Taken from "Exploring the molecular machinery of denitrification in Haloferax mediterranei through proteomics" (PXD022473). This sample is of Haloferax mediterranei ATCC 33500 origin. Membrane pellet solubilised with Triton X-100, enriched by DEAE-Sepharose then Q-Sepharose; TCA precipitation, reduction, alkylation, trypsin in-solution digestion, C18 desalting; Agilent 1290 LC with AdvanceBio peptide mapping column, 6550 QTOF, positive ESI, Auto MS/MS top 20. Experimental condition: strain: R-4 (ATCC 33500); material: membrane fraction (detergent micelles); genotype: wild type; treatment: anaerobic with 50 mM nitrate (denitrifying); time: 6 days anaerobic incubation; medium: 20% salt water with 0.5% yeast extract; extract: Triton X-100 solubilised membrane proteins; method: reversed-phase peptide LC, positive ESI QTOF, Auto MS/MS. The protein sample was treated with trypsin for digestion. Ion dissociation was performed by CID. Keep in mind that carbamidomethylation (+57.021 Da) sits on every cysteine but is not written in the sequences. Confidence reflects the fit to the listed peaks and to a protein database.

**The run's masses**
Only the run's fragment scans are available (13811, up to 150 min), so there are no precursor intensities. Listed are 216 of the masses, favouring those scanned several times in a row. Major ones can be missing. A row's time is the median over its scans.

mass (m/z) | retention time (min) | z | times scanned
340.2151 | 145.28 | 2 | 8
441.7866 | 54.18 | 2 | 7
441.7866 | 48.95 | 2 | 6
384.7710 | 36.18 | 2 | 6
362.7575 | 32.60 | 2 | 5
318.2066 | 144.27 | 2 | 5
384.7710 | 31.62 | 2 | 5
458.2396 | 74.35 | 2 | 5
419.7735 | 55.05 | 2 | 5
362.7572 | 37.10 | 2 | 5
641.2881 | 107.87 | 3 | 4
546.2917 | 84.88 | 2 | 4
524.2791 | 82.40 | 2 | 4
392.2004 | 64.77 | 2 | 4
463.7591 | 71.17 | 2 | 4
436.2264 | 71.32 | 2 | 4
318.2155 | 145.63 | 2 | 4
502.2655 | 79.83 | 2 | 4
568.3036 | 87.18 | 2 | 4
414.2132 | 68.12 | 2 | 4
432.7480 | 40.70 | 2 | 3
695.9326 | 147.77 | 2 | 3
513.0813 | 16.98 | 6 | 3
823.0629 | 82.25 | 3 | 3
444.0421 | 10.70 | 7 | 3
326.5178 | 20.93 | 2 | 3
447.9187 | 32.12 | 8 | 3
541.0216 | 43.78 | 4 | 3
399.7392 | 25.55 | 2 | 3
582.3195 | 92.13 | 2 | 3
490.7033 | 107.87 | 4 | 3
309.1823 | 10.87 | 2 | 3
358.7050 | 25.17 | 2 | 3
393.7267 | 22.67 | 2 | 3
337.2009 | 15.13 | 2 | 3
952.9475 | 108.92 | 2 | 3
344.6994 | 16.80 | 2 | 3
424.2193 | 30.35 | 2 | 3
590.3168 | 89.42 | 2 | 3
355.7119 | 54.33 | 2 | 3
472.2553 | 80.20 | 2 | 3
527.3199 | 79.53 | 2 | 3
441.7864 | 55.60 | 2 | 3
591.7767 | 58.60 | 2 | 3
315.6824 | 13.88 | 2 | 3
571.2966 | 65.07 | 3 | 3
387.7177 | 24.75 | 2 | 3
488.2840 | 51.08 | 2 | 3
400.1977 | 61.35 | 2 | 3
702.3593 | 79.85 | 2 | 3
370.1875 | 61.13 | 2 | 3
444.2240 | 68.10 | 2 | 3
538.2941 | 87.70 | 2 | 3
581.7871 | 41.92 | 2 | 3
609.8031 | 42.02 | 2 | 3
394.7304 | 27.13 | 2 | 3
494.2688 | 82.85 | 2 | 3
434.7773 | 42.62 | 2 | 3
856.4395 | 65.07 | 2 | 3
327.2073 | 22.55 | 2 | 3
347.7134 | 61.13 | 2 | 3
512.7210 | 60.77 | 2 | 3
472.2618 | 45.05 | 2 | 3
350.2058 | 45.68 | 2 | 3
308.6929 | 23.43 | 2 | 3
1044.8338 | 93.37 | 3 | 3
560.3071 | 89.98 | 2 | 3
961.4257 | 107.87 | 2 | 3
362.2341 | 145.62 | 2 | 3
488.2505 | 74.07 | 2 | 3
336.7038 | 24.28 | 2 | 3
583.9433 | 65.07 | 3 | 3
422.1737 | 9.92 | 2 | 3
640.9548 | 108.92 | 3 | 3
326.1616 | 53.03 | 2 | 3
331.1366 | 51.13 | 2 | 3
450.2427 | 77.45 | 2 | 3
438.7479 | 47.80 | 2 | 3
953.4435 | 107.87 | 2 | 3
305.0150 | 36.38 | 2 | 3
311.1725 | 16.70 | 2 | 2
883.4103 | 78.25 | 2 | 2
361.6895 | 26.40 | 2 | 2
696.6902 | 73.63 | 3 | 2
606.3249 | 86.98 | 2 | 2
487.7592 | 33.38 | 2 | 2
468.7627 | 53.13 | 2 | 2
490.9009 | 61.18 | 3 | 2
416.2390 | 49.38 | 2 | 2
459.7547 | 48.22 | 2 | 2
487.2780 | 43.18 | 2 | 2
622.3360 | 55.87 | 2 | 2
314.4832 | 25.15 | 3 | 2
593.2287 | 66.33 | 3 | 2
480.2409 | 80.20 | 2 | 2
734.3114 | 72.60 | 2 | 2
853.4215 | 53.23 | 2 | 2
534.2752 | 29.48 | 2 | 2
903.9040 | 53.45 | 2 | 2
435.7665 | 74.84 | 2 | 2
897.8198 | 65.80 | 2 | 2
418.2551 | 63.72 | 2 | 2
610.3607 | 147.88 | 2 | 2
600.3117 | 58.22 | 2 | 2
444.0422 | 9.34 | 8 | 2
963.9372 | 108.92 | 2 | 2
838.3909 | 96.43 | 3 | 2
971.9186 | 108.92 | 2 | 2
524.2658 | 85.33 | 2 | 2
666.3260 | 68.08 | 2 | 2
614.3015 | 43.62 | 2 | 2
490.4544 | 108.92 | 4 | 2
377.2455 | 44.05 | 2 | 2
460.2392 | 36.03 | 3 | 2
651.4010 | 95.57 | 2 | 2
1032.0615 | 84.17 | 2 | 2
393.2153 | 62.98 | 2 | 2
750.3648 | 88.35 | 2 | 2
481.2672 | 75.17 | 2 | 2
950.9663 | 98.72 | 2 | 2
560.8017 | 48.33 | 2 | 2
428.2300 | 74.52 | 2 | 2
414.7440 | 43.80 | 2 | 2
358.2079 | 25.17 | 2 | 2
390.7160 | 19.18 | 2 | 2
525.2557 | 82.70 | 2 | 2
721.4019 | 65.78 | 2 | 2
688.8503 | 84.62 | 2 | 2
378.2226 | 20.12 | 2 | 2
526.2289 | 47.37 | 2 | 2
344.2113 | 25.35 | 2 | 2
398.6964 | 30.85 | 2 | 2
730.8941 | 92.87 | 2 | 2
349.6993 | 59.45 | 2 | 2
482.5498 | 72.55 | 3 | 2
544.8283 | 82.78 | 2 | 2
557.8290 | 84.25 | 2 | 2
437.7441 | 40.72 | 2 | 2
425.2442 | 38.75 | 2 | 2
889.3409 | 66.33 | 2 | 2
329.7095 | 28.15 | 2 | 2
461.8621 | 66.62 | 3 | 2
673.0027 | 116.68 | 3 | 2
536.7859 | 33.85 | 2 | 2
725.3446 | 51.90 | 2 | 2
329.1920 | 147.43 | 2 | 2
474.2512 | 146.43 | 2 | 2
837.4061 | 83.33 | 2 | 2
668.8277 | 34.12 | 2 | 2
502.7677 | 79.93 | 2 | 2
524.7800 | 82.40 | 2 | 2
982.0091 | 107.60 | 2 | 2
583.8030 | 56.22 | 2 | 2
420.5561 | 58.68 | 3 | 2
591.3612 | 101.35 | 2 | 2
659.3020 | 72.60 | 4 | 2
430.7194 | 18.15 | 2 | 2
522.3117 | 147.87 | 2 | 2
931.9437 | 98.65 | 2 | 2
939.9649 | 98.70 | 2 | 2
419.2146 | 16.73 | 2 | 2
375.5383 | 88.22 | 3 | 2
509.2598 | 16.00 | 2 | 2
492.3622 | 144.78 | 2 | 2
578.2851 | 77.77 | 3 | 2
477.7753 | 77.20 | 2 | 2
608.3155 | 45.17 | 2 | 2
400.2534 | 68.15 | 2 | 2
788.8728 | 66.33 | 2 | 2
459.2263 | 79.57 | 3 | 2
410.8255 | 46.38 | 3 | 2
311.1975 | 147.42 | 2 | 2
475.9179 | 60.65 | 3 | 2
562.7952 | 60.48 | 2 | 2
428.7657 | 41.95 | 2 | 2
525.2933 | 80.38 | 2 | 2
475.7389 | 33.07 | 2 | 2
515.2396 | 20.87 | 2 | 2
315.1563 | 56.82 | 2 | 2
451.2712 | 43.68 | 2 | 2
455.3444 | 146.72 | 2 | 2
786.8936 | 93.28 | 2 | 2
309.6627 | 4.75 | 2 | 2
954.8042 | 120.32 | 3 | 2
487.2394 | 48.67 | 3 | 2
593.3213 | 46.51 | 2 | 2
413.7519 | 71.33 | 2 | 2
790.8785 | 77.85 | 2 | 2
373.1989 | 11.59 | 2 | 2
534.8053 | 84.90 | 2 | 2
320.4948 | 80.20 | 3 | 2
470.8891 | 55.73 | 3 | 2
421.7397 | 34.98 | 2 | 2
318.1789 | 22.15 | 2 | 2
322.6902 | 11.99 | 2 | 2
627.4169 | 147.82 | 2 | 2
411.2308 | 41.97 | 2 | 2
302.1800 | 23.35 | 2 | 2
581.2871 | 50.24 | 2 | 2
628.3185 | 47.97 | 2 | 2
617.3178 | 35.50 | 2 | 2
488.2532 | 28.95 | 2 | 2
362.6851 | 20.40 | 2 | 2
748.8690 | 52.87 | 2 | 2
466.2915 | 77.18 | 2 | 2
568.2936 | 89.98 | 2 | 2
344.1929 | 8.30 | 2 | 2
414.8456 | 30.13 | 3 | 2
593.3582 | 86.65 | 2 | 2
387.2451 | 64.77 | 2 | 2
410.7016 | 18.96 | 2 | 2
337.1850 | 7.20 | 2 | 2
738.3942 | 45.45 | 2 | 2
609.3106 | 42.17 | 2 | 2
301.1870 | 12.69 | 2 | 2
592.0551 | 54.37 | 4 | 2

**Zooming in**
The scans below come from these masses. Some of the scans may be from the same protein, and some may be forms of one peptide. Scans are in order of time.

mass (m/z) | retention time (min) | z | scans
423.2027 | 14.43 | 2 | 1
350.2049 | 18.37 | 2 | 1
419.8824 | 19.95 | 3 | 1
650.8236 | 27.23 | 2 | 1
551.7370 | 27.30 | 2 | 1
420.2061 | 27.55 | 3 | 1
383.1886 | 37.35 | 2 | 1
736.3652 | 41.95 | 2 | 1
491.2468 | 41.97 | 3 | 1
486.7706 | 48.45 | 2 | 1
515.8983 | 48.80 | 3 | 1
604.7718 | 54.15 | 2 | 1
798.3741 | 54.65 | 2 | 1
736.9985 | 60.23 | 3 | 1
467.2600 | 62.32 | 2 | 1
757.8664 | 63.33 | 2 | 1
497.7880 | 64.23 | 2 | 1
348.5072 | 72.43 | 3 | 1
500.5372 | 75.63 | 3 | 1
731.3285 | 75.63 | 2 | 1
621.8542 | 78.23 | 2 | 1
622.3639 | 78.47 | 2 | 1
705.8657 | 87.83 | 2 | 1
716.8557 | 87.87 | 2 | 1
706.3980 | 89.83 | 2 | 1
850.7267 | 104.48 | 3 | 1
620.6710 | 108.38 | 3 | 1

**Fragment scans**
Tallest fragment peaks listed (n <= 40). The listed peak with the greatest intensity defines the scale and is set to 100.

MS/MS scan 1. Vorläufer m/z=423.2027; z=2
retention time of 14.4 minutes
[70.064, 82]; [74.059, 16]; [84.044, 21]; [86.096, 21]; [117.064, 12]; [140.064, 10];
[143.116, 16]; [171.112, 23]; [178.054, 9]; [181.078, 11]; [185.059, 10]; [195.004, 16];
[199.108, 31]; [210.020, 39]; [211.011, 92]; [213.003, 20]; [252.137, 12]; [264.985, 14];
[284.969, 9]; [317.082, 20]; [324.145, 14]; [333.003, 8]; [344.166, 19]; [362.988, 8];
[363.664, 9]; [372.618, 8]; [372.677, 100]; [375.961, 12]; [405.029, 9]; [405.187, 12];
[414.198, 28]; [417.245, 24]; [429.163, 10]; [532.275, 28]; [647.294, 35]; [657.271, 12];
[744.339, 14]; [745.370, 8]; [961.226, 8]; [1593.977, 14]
Possible identities: {"TPDDLER": "95%"}
Protein: proline dehydrogenase (yusM, I3R1E5)
Peaks accounted for: 70.064 [imm(P)] | 74.059 [a1] | 84.044 [imm(E-H2O)] | 86.096 [imm(L/I)] | 171.112 [a2] | 199.108 [b2] | 372.677 [y6 2+] | 414.198 [p-H2O 2+] | 417.245 [y3] | 429.163 [b4] | 532.275 [y4] | 647.294 [y5] | 744.339 [y6]

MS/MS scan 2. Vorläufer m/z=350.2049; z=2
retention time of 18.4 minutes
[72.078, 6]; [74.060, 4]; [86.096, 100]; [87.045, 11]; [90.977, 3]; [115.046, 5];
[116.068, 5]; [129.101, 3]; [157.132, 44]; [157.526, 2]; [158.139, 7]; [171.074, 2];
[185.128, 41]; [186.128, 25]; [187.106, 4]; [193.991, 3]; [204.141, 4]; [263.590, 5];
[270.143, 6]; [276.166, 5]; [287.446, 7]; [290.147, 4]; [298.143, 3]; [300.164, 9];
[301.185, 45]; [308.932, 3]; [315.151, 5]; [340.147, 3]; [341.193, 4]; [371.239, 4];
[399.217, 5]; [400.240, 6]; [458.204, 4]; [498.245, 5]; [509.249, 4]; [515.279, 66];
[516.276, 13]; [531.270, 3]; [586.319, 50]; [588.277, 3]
Possible identities: {"LADVPGK": "70%"}
Protein: proline dehydrogenase (yusM, I3R1E5), if the peptide is right
Peaks accounted for: 72.078 [imm(V)] | 86.096 [imm(L/I)] | 129.101 [y1-H2O] | 157.132 [a2] | 185.128 [b2] | 187.106 [y2-NH3] | 301.185 [y3] | 341.193 [p-H2O 2+] | 399.217 [b4] | 498.245 [y5-NH3] | 515.279 [y5] | 586.319 [y6]

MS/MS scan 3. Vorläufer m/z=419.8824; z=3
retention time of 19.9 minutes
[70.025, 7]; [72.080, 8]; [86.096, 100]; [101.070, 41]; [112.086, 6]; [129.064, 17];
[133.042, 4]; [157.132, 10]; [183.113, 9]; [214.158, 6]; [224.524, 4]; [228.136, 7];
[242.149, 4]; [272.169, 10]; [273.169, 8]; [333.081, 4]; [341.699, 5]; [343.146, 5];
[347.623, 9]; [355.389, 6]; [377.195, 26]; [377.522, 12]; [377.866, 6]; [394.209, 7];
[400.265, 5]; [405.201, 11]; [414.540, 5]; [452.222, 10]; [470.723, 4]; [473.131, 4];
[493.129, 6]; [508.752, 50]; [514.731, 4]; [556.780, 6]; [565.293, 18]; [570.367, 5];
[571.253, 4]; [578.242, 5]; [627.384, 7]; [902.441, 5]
Possible identities: {"GAINDCGAVKPR": "99%"}
Protein: Small ribosomal subunit protein uS8 (rps8P, I3R7P4)
Peaks accounted for: 72.080 [imm(V)] | 86.096 [imm(L/I)] | 101.070 [a2] | 112.086 [imm(R-NH3)] | 129.064 [b2] | 133.042 [imm(C(cam))] | 214.158 [a3] | 242.149 [b3] | 272.169 [y2] | 333.081 [internal-DCG] | 377.195 [y10 3+] | 394.209 [y7 2+] | 400.265 [y3] | 508.752 [y9 2+] | 556.780 [y10-NH3 2+] | 565.293 [y10 2+] | 570.367 [y5] | 627.384 [y6] | 902.441 [y8]

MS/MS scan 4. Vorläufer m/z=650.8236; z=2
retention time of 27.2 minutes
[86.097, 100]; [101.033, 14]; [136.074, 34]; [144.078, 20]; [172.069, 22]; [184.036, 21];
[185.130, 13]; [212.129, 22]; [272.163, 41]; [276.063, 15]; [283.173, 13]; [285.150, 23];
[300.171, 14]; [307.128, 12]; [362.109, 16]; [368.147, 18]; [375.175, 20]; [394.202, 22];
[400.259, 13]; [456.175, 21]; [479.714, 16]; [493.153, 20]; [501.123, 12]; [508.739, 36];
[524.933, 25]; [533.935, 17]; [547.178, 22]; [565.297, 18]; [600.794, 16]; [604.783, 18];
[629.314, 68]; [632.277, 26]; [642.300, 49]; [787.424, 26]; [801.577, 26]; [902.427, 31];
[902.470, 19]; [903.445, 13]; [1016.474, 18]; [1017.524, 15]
Possible identities: {"(+43.01)-GAINDCGAVKPR": "35%"}
Protein: Small ribosomal subunit protein uS8 (rps8P, I3R7P4), if the peptide is right
Peaks accounted for: 86.097 [imm(L/I)] | 101.033 [b1] | 144.078 [a2] | 172.069 [b2] | 272.163 [y2] | 285.150 [b3] | 394.202 [y7 2+] | 400.259 [y3] | 508.739 [y9 2+] | 600.794 [y11 2+] | 642.300 [p-NH3 2+] | 787.424 [y7] | 902.427 [y8] | 1016.474 [y9]

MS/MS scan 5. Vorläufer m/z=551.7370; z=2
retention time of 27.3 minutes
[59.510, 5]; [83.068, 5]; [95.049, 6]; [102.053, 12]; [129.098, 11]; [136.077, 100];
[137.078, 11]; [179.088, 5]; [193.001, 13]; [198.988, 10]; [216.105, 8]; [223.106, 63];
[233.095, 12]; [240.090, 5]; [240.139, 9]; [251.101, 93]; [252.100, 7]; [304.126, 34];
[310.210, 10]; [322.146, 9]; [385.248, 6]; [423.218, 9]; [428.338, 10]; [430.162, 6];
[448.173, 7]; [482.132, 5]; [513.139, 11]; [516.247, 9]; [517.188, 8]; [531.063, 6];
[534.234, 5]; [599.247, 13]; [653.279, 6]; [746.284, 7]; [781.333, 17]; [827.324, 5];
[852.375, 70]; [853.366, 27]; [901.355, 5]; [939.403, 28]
Possible identities: {"YSAGADDFEK": "99%"}
Protein: Small ribosomal subunit protein uS8 (rps8P, I3R7P4)
Peaks accounted for: 136.077 [imm(Y)] | 223.106 [a2] | 233.095 [b2-H2O] | 251.101 [b2] | 304.126 [b3-H2O] | 322.146 [b3] | 423.218 [y3] | 653.279 [y5] | 781.333 [y7] | 827.324 [b8] | 852.375 [y8] | 939.403 [y9]

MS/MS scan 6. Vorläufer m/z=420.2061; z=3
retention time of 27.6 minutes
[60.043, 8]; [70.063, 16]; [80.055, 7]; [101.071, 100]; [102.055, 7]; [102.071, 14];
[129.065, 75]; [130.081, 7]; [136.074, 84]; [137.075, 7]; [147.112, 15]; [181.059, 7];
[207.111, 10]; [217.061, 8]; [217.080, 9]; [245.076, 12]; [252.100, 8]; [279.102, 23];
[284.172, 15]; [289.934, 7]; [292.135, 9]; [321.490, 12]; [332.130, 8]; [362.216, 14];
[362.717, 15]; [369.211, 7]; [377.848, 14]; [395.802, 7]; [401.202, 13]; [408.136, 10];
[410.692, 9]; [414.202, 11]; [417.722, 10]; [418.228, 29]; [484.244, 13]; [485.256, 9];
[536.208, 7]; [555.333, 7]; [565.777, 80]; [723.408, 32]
Possible identities: {"GAYDEPASIAHK": "99%"}
Protein: proline dehydrogenase (yusM, I3R1E5)
Peaks accounted for: 70.063 [imm(P)] | 101.071 [a2] | 102.055 [imm(E)] | 129.065 [b2] | 136.074 [imm(Y)] | 147.112 [y1] | 217.080 [internal-DE-CO] | 245.076 [internal-DE] | 284.172 [y2] | 362.216 [y7 2+] | 369.211 [internal-PASI] | 401.202 [y11 3+] | 408.136 [internal-YDE] | 414.202 [p-H2O 3+] | 417.722 [y8-H2O 2+] | 484.244 [y9 2+] | 536.208 [b5] | 555.333 [y5] | 565.777 [y10 2+] | 723.408 [y7]

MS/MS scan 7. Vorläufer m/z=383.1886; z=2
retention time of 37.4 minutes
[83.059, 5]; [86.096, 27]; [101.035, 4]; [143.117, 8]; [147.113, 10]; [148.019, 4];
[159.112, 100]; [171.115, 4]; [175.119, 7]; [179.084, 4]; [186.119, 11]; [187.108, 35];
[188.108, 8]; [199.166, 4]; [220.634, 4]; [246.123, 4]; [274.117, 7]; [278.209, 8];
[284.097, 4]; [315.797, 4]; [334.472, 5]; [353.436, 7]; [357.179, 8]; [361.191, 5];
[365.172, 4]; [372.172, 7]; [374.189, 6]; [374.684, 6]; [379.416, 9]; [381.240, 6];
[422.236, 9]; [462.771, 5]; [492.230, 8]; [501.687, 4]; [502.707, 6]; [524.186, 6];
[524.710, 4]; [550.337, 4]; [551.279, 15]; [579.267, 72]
Possible identities: no reliable match

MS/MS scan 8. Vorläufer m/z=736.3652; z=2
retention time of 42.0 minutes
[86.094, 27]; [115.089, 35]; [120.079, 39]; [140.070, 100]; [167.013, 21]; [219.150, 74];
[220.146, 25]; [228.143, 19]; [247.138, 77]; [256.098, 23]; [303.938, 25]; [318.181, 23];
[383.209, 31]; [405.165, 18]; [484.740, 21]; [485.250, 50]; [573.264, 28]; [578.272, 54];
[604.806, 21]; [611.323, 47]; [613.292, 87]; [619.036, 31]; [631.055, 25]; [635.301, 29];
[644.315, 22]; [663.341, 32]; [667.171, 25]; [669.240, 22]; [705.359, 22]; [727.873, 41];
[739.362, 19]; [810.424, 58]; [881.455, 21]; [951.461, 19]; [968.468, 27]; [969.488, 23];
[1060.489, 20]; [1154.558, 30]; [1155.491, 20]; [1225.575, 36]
Possible identities: {"FVAGESAAGALDHAR": "99%"}
Protein: proline dehydrogenase (yusM, I3R1E5)
Peaks accounted for: 86.094 [imm(L/I)] | 120.079 [imm(F)] | 219.150 [a2] | 228.143 [y2-H2O] | 247.138 [b2] | 318.181 [b3] | 383.209 [y3] | 484.740 [y10 2+] | 573.264 [b6-H2O] | 611.323 [y5] | 613.292 [y13 2+] | 644.315 [b7-H2O] | 810.424 [y8] | 881.455 [y9] | 951.461 [y10-NH3] | 968.468 [y10] | 1154.558 [y12] | 1225.575 [y13]

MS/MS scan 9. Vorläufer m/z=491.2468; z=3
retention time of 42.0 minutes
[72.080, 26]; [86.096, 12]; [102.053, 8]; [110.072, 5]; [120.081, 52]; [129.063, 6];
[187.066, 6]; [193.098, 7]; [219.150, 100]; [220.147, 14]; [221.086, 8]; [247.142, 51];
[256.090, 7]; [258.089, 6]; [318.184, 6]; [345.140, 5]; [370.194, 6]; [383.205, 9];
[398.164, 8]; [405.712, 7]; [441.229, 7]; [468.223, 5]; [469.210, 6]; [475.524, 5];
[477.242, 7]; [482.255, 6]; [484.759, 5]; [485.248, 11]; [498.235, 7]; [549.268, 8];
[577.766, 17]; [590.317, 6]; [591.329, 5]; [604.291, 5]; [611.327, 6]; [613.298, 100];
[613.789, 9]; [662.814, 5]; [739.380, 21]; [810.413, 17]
Same neutral mass as scan 8, in a different charge state and at about the same time. Recurring here: scan 8's b2, b3, y3, y5, y8 and y13 2+.
Possible identities: {"FVAGESAAGALDHAR": "99%"}
Protein: proline dehydrogenase (yusM, I3R1E5)
Peaks accounted for: 72.080 [imm(V)] | 86.096 [imm(L/I)] | 102.053 [imm(E)] | 110.072 [imm(H)] | 120.081 [imm(F)] | 129.063 [internal-AG] | 219.150 [a2] | 247.142 [b2] | 318.184 [b3] | 345.140 [internal-AGES] | 370.194 [y7 2+] | 383.205 [y3] | 405.712 [y8 2+] | 441.229 [y9 2+] | 485.248 [p-H2O 3+] | 498.235 [y4] | 549.268 [y11 2+] | 577.766 [y12 2+] | 604.291 [y13-H2O 2+] | 611.327 [y5] | 613.298 [y13 2+] | 613.789 [b13 2+] | 739.380 [y7] | 810.413 [y8]

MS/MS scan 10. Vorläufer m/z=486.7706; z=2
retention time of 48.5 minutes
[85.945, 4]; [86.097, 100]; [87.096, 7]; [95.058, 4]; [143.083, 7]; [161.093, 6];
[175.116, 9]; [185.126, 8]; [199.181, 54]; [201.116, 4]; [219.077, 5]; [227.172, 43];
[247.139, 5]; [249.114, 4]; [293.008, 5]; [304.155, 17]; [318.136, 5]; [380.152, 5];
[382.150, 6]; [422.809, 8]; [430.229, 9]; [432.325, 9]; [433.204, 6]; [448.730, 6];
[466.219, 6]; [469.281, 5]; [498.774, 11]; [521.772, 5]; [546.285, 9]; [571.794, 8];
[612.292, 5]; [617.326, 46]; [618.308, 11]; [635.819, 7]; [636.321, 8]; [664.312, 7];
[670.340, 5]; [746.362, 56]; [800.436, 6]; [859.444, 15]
Possible identities: {"LLEALEER": "90%", "LLEAEIER": "10%"}
The evidence is split between these peptides.
Protein: Transcription factor E (tfeA, I3R3U0)
Peaks accounted for, assuming the first: 86.097 [imm(L/I)] | 175.116 [y1] | 185.126 [internal-AL] | 199.181 [a2] | 227.172 [b2] | 304.155 [y2] | 430.229 [y7 2+] | 433.204 [y3] | 546.285 [y4] | 617.326 [y5] | 746.362 [y6] | 859.444 [y7]

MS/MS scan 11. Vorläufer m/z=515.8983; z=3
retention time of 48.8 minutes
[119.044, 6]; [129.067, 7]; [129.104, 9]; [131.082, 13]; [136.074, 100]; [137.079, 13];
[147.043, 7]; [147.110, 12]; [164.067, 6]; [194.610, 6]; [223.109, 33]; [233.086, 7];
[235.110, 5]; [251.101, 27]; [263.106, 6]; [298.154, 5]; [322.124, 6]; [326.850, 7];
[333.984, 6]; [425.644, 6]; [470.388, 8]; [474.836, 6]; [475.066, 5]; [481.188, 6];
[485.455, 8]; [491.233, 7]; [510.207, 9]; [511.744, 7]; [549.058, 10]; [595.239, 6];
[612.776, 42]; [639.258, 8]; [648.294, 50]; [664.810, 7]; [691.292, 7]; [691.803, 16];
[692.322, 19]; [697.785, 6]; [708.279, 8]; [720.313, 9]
Possible identities: {"YSAGADDFEKWEK": "90%"}
Protein: Small ribosomal subunit protein uS8 (rps8P, I3R7P4)
Peaks accounted for: 136.074 [imm(Y)] | 137.079 [imm(Y) isotope] | 147.110 [y1] | 223.109 [a2] | 233.086 [b2-H2O] | 251.101 [b2] | 491.233 [y7 2+] | 612.776 [y10 2+] | 648.294 [y11 2+] | 691.803 [y12 2+]

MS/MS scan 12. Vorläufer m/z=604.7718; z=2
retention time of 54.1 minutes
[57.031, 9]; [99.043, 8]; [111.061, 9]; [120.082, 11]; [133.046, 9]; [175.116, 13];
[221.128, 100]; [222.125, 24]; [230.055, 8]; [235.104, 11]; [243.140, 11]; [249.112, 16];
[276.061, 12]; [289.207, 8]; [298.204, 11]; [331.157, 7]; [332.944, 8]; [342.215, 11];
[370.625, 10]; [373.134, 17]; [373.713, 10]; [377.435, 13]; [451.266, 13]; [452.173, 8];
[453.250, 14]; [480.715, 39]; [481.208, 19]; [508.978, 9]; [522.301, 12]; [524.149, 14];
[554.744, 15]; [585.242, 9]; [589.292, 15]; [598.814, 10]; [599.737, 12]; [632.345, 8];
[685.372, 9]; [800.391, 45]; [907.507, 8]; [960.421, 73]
Possible identities: {"TFCDYAYIR": "99%"}
Protein: Uncharacterized protein (E6P09_19065, A0A4P8P9E7)
Peaks accounted for: 120.082 [imm(F)] | 175.116 [y1] | 221.128 [a2] | 451.266 [y3] | 480.715 [y7 2+] | 522.301 [y4] | 685.372 [y5] | 800.391 [y6] | 960.421 [y7]

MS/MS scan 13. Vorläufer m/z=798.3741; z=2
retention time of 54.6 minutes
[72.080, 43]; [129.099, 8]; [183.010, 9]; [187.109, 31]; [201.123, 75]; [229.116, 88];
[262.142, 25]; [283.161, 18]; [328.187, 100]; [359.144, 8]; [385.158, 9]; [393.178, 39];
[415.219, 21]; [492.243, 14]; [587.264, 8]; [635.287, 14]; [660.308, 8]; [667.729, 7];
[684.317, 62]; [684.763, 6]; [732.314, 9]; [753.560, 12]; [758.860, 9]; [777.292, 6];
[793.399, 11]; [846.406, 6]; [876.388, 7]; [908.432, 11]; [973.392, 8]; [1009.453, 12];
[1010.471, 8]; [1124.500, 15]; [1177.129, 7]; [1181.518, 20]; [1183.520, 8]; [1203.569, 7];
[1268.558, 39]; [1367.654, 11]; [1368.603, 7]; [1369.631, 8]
Possible identities: {"DIVSGDTDSTLVMDK": "99%"}
Protein: Uncharacterized protein (E6P09_19065, A0A4P8P9E7)
Peaks accounted for: 72.080 [imm(V)] | 201.123 [a2] | 229.116 [b2] | 262.142 [y2] | 328.187 [b3] | 393.178 [y3] | 415.219 [b4] | 492.243 [y4] | 587.264 [b6] | 684.317 [y13 2+] | 793.399 [y7] | 908.432 [y8] | 973.392 [b10-H2O] | 1124.500 [y10] | 1181.518 [y11] | 1203.569 [b12] | 1268.558 [y12] | 1367.654 [y13]

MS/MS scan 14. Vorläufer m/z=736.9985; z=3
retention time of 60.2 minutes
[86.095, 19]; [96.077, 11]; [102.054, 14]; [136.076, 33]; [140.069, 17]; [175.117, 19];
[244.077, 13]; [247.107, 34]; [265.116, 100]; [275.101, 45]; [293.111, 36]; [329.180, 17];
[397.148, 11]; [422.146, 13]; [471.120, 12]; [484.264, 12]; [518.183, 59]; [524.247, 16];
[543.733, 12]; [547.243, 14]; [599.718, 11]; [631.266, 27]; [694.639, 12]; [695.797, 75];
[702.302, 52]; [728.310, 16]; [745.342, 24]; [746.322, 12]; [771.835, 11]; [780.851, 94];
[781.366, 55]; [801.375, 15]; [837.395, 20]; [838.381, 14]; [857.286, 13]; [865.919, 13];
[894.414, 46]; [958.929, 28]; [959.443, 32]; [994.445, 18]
Possible identities: {"EYEGGIAVGSHDPEMIDYAR": "90%"}
Protein: proline dehydrogenase (yusM, I3R1E5)
Peaks accounted for: 86.095 [imm(L/I)] | 102.054 [a1] | 136.076 [imm(Y)] | 175.117 [y1] | 265.116 [a2] | 275.101 [b2-H2O] | 293.111 [b2] | 422.146 [b3] | 518.183 [b5-H2O] | 524.247 [y4] | 631.266 [b6-H2O] | 695.797 [y12 2+] | 702.302 [b7-H2O] | 745.342 [y13 2+] | 771.835 [y14-H2O 2+] | 780.851 [y14 2+] | 801.375 [b8-H2O] | 837.395 [y15 2+] | 865.919 [y16 2+] | 894.414 [y17 2+] | 958.929 [y18 2+] | 994.445 [y8]

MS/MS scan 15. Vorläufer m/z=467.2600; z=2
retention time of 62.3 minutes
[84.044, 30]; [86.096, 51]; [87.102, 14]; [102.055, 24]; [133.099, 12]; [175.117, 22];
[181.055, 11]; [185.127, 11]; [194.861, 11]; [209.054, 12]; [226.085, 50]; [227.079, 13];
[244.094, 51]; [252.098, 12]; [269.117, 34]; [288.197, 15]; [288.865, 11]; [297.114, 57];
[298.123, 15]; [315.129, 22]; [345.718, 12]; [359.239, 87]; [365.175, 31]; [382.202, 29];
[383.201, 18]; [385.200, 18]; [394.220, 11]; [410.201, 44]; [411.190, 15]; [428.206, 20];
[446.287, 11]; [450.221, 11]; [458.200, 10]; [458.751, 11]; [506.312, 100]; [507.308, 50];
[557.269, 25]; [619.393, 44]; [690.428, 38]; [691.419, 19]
Possible identities: {"ENALFALR": "99%"}
Protein: proline dehydrogenase (yusM, I3R1E5)
Peaks accounted for: 84.044 [imm(E-H2O)] | 86.096 [imm(L/I)] | 102.055 [a1] | 175.117 [y1] | 185.127 [internal-AL] | 226.085 [b2-H2O] | 244.094 [b2] | 297.114 [b3-H2O] | 315.129 [b3] | 345.718 [y6 2+] | 359.239 [y3] | 394.220 [y7-NH3 2+] | 410.201 [b4-H2O] | 411.190 [b4-NH3] | 458.751 [p-NH3 2+] | 506.312 [y4] | 557.269 [b5-H2O] | 619.393 [y5] | 690.428 [y6]

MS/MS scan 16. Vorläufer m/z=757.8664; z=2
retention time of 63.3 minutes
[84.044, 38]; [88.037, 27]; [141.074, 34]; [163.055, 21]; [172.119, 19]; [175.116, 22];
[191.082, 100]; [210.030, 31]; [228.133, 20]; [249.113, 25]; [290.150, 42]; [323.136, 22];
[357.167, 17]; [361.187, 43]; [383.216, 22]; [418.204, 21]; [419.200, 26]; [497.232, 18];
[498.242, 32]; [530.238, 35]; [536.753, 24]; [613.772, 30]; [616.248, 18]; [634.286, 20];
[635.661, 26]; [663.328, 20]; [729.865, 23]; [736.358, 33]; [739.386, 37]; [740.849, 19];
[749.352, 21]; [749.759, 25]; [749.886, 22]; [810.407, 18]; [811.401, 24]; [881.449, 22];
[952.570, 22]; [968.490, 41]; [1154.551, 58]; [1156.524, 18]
Relative to scan 9, the neutral mass is about 43.00 Da heavier. Recurring here: scan 9's y3, y4, y7 and y8. Shifted by that mass: scan 9's b3 to 361.187.
Possible identities: {"(+43.01)-FVAGESAAGALDHAR": "90%"}
Protein: proline dehydrogenase (yusM, I3R1E5)
Peaks accounted for: 84.044 [imm(E-H2O)] | 175.116 [y1] | 191.082 [b1] | 228.133 [internal-VAG] | 290.150 [b2] | 361.187 [b3] | 383.216 [y3] | 418.204 [b4] | 498.242 [y4] | 634.286 [b6] | 739.386 [y7] | 749.352 [p-NH3 2+] | 810.407 [y8] | 881.449 [y9] | 968.490 [y10] | 1154.551 [y12]

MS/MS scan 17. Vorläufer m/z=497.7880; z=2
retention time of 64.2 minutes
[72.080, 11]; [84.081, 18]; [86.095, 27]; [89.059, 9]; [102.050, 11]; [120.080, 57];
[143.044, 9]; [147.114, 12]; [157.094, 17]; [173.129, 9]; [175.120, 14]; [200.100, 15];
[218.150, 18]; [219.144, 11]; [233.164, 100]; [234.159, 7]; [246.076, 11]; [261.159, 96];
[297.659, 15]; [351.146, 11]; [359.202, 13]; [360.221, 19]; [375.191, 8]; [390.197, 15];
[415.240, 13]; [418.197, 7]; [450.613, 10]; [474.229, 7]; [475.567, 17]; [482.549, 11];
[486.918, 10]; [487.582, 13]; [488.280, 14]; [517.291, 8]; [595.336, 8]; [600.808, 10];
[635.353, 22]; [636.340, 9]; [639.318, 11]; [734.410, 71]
Possible identities: {"FLVFQAAAK": "99%"}
Protein: Formate hydrogenlyase subunit 3/multisubunit Na+/H+ antiporter, MnhD subunit (hyfB, I3R3H3)
Peaks accounted for: 72.080 [imm(V)] | 84.081 [imm(K-NH3)] | 86.095 [imm(L/I)] | 120.080 [imm(F)] | 147.114 [y1] | 200.100 [internal-QA] | 218.150 [y2] | 233.164 [a2] | 261.159 [b2] | 359.202 [y7-NH3 2+] | 360.221 [b3] | 488.280 [y5] | 635.353 [b5] | 734.410 [y7]

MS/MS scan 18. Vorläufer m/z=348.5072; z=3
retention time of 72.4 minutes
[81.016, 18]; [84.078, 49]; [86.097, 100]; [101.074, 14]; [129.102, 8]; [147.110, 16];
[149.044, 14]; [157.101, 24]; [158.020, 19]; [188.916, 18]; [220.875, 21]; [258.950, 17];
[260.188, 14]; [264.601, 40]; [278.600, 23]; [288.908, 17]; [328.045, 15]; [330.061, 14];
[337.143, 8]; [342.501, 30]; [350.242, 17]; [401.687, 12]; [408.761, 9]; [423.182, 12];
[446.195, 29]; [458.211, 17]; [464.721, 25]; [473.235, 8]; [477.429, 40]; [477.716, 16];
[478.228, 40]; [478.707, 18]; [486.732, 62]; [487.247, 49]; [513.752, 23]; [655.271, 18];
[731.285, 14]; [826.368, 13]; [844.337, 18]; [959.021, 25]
Possible identities: {"AGLFEVELK plus a calcium ion in place of two protons (+37.947 Da), site not determined": "85%"}
Protein: Small ribosomal subunit protein uS8 (rps8P, I3R7P4)
Peaks accounted for: 86.097 [imm(L/I)] | 129.102 [y1-H2O] | 147.110 [y1] | 342.501 [p-H2O 3+] | 401.687 [y6 2+] | 478.228 [y8-NH3 2+] | 486.732 [y8 2+] | 655.271 [b6]

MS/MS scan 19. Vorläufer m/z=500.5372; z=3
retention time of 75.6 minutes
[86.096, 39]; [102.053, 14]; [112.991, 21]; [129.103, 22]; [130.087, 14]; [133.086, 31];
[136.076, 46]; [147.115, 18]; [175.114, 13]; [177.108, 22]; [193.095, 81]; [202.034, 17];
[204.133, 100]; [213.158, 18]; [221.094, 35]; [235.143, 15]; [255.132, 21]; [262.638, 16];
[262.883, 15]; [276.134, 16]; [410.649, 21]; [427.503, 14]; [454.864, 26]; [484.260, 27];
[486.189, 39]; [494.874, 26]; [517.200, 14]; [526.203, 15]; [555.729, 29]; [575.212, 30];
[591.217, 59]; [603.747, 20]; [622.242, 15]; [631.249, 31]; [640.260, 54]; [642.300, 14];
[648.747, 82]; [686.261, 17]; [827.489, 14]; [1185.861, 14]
Possible identities: {"GYIDGFEFVDDGK, carrying a calcium ion in place of two protons (+37.947 Da) at an undetermined site": "40%"}
Protein: Small ribosomal subunit protein uS8 (rps8P, I3R7P4), if the peptide is right
Peaks accounted for: 86.096 [imm(L/I)] | 129.103 [y1-H2O] | 130.087 [y1-NH3] | 136.076 [imm(Y)] | 147.115 [y1] | 193.095 [a2] | 204.133 [y2] | 221.094 [b2] | 517.200 [y9-H2O 2+] | 526.203 [y9 2+] | 575.212 [y10-NH3 2+] | 631.249 [y11-H2O 2+] | 640.260 [y11 2+]

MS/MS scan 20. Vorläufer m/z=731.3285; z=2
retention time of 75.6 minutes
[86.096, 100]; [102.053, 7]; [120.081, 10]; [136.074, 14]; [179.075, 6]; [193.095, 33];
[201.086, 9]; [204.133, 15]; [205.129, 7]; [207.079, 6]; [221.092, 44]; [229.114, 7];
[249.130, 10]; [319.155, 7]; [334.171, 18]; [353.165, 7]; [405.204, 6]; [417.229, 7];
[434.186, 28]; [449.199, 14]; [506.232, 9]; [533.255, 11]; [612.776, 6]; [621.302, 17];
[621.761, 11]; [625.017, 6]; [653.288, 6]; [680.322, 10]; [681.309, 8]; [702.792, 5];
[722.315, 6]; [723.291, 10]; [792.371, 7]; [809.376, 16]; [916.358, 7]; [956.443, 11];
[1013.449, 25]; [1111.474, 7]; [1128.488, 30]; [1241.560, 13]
Possible identities: {"GYIDGFEFVDDGK": "99%"}
Protein: Small ribosomal subunit protein uS8 (rps8P, I3R7P4)
Peaks accounted for: 86.096 [imm(L/I)] | 102.053 [imm(E)] | 120.081 [imm(F)] | 136.074 [imm(Y)] | 193.095 [a2] | 204.133 [y2] | 221.092 [b2] | 319.155 [y3] | 334.171 [b3] | 434.186 [y4] | 449.199 [b4] | 506.232 [b5] | 533.255 [y5] | 612.776 [y11-NH3 2+] | 653.288 [b6] | 680.322 [y6] | 722.315 [p-H2O 2+] | 809.376 [y7] | 956.443 [y8] | 1013.449 [y9] | 1111.474 [y10-NH3] | 1128.488 [y10] | 1241.560 [y11]

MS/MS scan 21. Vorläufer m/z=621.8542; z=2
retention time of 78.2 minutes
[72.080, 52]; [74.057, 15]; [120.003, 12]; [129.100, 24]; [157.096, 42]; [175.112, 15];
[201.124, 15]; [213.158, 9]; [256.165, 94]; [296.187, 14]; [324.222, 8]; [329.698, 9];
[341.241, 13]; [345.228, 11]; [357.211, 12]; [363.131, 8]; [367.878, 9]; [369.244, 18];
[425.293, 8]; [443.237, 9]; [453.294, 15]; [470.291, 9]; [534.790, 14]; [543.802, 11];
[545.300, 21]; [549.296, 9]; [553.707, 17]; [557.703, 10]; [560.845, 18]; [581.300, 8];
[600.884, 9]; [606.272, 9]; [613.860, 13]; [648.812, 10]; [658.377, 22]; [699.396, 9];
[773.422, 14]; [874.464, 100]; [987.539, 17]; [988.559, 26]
Possible identities: {"GVVLTDIAEGLR": "99%"}
Protein: Abortive infection protein (HFX_0162, I3R0Z3)
Peaks accounted for: 72.080 [imm(V)] | 129.100 [a2] | 157.096 [b2] | 213.158 [internal-VL] | 256.165 [b3] | 329.698 [y6 2+] | 345.228 [y3] | 369.244 [b4] | 470.291 [b5] | 543.802 [y10 2+] | 545.300 [y5] | 658.377 [y6] | 773.422 [y7] | 874.464 [y8] | 987.539 [y9]

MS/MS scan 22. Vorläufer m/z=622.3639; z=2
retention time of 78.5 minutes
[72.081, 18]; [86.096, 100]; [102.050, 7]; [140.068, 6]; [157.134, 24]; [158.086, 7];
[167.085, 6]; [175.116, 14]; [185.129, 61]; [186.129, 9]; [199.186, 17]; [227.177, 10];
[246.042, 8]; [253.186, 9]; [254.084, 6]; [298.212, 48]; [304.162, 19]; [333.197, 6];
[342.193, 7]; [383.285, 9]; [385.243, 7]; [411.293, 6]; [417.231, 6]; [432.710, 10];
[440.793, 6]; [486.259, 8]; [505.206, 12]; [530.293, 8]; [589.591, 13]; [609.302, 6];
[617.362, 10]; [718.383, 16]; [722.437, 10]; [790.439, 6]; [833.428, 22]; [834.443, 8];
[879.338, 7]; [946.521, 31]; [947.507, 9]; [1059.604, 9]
Possible identities: {"AIILDTLSIER": "99%"}
Protein: ATPase involved in flagella biogenesis (HFX_0016, I3R0K0)
Peaks accounted for: 86.096 [imm(L/I)] | 157.134 [a2] | 175.116 [y1] | 185.129 [b2] | 227.177 [internal-II] | 298.212 [b3] | 304.162 [y2] | 411.293 [b4] | 617.362 [y5] | 722.437 [b7-H2O] | 833.428 [y7] | 946.521 [y8] | 1059.604 [y9]

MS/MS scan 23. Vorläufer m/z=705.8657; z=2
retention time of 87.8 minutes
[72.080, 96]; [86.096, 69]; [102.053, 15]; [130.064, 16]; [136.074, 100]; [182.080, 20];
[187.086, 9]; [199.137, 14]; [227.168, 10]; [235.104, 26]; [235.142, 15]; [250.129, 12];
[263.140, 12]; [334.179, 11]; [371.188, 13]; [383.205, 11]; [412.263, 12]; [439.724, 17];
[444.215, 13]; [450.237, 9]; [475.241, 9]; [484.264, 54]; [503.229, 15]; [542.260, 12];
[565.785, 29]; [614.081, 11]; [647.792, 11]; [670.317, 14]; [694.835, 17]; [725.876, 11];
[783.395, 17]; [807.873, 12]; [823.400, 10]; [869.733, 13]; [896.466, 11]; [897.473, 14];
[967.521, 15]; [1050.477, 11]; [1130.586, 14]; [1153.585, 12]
Possible identities: {"EQGIGGQIIAYVY": "99%"}
Protein: Small ribosomal subunit protein uS8 (rps8P, I3R7P4)
Peaks accounted for: 72.080 [imm(V)] | 86.096 [imm(L/I)] | 102.053 [a1] | 136.074 [imm(Y)] | 182.080 [y1] | 263.140 [y2-H2O] | 334.179 [internal-AYV] | 444.215 [y3] | 542.260 [b6] | 670.317 [b7] | 783.395 [b8] | 896.466 [b9] | 967.521 [b10] | 1130.586 [b11]

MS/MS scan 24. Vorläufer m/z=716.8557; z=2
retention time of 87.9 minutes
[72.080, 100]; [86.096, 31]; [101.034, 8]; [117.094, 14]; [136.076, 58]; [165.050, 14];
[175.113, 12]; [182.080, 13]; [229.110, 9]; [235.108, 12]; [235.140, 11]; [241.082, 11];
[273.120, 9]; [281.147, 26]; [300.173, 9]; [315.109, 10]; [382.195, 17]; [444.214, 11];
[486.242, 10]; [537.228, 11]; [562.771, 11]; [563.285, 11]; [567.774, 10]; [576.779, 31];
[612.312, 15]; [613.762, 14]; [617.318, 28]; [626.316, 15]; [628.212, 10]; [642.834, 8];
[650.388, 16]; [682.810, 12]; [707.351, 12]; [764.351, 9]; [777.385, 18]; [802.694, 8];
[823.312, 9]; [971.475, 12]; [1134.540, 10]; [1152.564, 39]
Possible identities: {"EQGIGGQIIAYVY + a sodium ion in place of a proton (+21.982 Da) (site open)": "40%"}
Protein: Small ribosomal subunit protein uS8 (rps8P, I3R7P4), if the peptide is right
Peaks accounted for: 72.080 [imm(V)] | 86.096 [imm(L/I)] | 136.076 [imm(Y)] | 182.080 [y1] | 235.108 [internal-AY] | 281.147 [y2] | 444.214 [y3] | 971.475 [b10-H2O] | 1134.540 [b11-H2O] | 1152.564 [b11]

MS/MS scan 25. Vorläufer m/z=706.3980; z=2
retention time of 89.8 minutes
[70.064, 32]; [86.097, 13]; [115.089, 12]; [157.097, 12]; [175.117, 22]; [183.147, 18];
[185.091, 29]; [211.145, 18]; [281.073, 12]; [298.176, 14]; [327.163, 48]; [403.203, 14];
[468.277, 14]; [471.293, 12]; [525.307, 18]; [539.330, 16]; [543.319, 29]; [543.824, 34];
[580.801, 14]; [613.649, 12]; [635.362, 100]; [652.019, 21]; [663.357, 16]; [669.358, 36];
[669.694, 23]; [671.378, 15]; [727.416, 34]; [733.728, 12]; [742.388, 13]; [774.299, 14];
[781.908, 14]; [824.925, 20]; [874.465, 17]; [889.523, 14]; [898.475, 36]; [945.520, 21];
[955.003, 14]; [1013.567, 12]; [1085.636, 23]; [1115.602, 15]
Possible identities: {"AAPSPVTAMLAGVVK": "60%"}
Protein: Formate hydrogenlyase subunit 3/multisubunit Na+/H+ antiporter, MnhD subunit (hyfB, I3R3H3), if the peptide is right
Peaks accounted for: 70.064 [imm(P)] | 86.097 [imm(L/I)] | 298.176 [internal-PVT] | 327.163 [b4] | 543.319 [y11 2+] | 543.824 [y11 2+ isotope] | 635.362 [y13 2+] | 889.523 [y9] | 1085.636 [y11]

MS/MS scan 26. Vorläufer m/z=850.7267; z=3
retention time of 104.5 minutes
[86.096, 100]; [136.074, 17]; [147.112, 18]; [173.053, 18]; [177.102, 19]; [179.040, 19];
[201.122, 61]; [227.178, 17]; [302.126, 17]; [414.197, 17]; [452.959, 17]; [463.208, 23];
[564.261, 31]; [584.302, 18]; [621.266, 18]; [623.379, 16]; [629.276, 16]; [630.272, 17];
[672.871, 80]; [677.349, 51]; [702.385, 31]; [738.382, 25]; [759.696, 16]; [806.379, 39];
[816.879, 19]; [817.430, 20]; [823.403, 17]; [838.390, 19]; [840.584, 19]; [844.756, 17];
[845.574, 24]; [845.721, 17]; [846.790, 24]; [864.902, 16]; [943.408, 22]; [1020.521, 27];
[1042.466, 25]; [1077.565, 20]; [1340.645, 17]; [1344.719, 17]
Possible identities: not identified
Some peaks fit a peptide that may have been co-isolated: DLGDEVDGAAVGIDGFTLELTGGSDK (3+), giving 147.112 [y1] | 564.261 [y6] | 629.276 [b6] | 677.349 [y7] | 1020.521 [y10] | 1042.466 [b11]

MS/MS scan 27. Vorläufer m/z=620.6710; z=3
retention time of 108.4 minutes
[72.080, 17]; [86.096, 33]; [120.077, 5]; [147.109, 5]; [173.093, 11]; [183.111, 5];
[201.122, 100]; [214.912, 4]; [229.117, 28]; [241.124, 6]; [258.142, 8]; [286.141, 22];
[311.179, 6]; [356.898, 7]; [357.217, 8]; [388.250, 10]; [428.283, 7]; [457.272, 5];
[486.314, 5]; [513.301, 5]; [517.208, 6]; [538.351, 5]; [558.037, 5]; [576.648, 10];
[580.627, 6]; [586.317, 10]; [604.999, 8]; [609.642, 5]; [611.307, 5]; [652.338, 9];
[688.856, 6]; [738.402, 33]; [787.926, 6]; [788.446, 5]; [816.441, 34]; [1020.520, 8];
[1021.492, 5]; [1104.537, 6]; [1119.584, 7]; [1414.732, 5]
Possible identities: {"DLGVTAALVYAFNHGLAK": "90%"}
Protein: Formate hydrogenlyase subunit 3/multisubunit Na+/H+ antiporter, MnhD subunit (hyfB, I3R3H3)
Peaks accounted for: 72.080 [imm(V)] | 86.096 [imm(L/I)] | 120.077 [imm(F)] | 147.109 [y1] | 201.122 [a2] | 229.117 [b2] | 258.142 [a3] | 286.141 [b3] | 388.250 [y4] | 738.402 [y14 2+] | 787.926 [y15 2+] | 816.441 [y16 2+] | 1020.520 [y9] | 1119.584 [y10]

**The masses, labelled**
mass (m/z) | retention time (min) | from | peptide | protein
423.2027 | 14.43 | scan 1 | TPDDLER | yusM
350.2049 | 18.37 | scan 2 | LADVPGK (uncertain) | yusM, if the peptide is right
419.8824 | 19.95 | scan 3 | GAINDCGAVKPR | rps8P
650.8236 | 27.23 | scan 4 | (+43.01)-GAINDCGAVKPR (only a guess) | rps8P, if the peptide is right
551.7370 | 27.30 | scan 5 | YSAGADDFEK | rps8P
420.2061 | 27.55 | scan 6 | GAYDEPASIAHK | yusM
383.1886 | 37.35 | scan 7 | unassigned | -
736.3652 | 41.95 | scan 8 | FVAGESAAGALDHAR | yusM
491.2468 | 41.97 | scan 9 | FVAGESAAGALDHAR | yusM
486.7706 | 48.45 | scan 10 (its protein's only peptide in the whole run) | LLEALEER | tfeA (rests on one peptide)
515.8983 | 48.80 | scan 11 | YSAGADDFEKWEK | rps8P
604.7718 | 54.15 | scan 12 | TFCDYAYIR | Uncharacterized protein (A0A4P8P9E7)
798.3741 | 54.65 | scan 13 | DIVSGDTDSTLVMDK | Uncharacterized protein (A0A4P8P9E7)
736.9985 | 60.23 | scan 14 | EYEGGIAVGSHDPEMIDYAR | yusM
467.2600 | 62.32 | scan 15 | ENALFALR | yusM
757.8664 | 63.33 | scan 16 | (+43.01)-FVAGESAAGALDHAR | yusM
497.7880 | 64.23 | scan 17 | FLVFQAAAK | hyfB
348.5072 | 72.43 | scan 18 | AGLFEVELK plus a calcium ion in place of two protons (+37.947 Da), site not determined | rps8P
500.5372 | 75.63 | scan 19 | GYIDGFEFVDDGK and a calcium ion in place of two protons (+37.947 Da), position not fixed by the fragments (only a guess) | rps8P, if the peptide is right
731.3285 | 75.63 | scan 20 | GYIDGFEFVDDGK | rps8P
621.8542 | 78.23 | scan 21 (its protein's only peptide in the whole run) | GVVLTDIAEGLR | Abortive infection protein (I3R0Z3) (rests on one peptide)
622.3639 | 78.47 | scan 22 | AIILDTLSIER | ATPase involved in flagella biogenesis (I3R0K0)
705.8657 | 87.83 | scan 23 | EQGIGGQIIAYVY | rps8P
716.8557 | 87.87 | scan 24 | EQGIGGQIIAYVY + a sodium ion in place of a proton (+21.982 Da) (site open) (only a guess) | rps8P, if the peptide is right
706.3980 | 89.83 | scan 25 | AAPSPVTAMLAGVVK (uncertain) | hyfB, if the peptide is right
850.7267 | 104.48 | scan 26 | unassigned | -
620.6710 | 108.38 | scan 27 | DLGVTAALVYAFNHGLAK | hyfB

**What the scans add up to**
- Scans 1, 6, 8, 9, 14, 15 and 16: 5 peptides of proline dehydrogenase (yusM, I3R1E5). These scans cover residues 9-23, 143-149, 162-173, 192-211 and 267-274 of its 279 residues. Scan 2 may belong here too.
- Scans 3, 5, 11, 18, 20 and 23: 6 peptides of Small ribosomal subunit protein uS8 (rps8P, I3R7P4). These scans cover residues 45-91 and 118-130 of its 130 residues. Scans 4, 19 and 24 may belong here too.
- Scans 12 and 13: 2 peptides of Uncharacterized protein (E6P09_19065, A0A4P8P9E7). These scans cover residues 251-265 and 339-347 of its 350 residues.
- Scans 17 and 27: 2 peptides of Formate hydrogenlyase subunit 3/multisubunit Na+/H+ antiporter, MnhD subunit (hyfB, I3R3H3). These scans cover residues 351-368 and 424-432 of its 565 residues. Scan 25 may belong here too.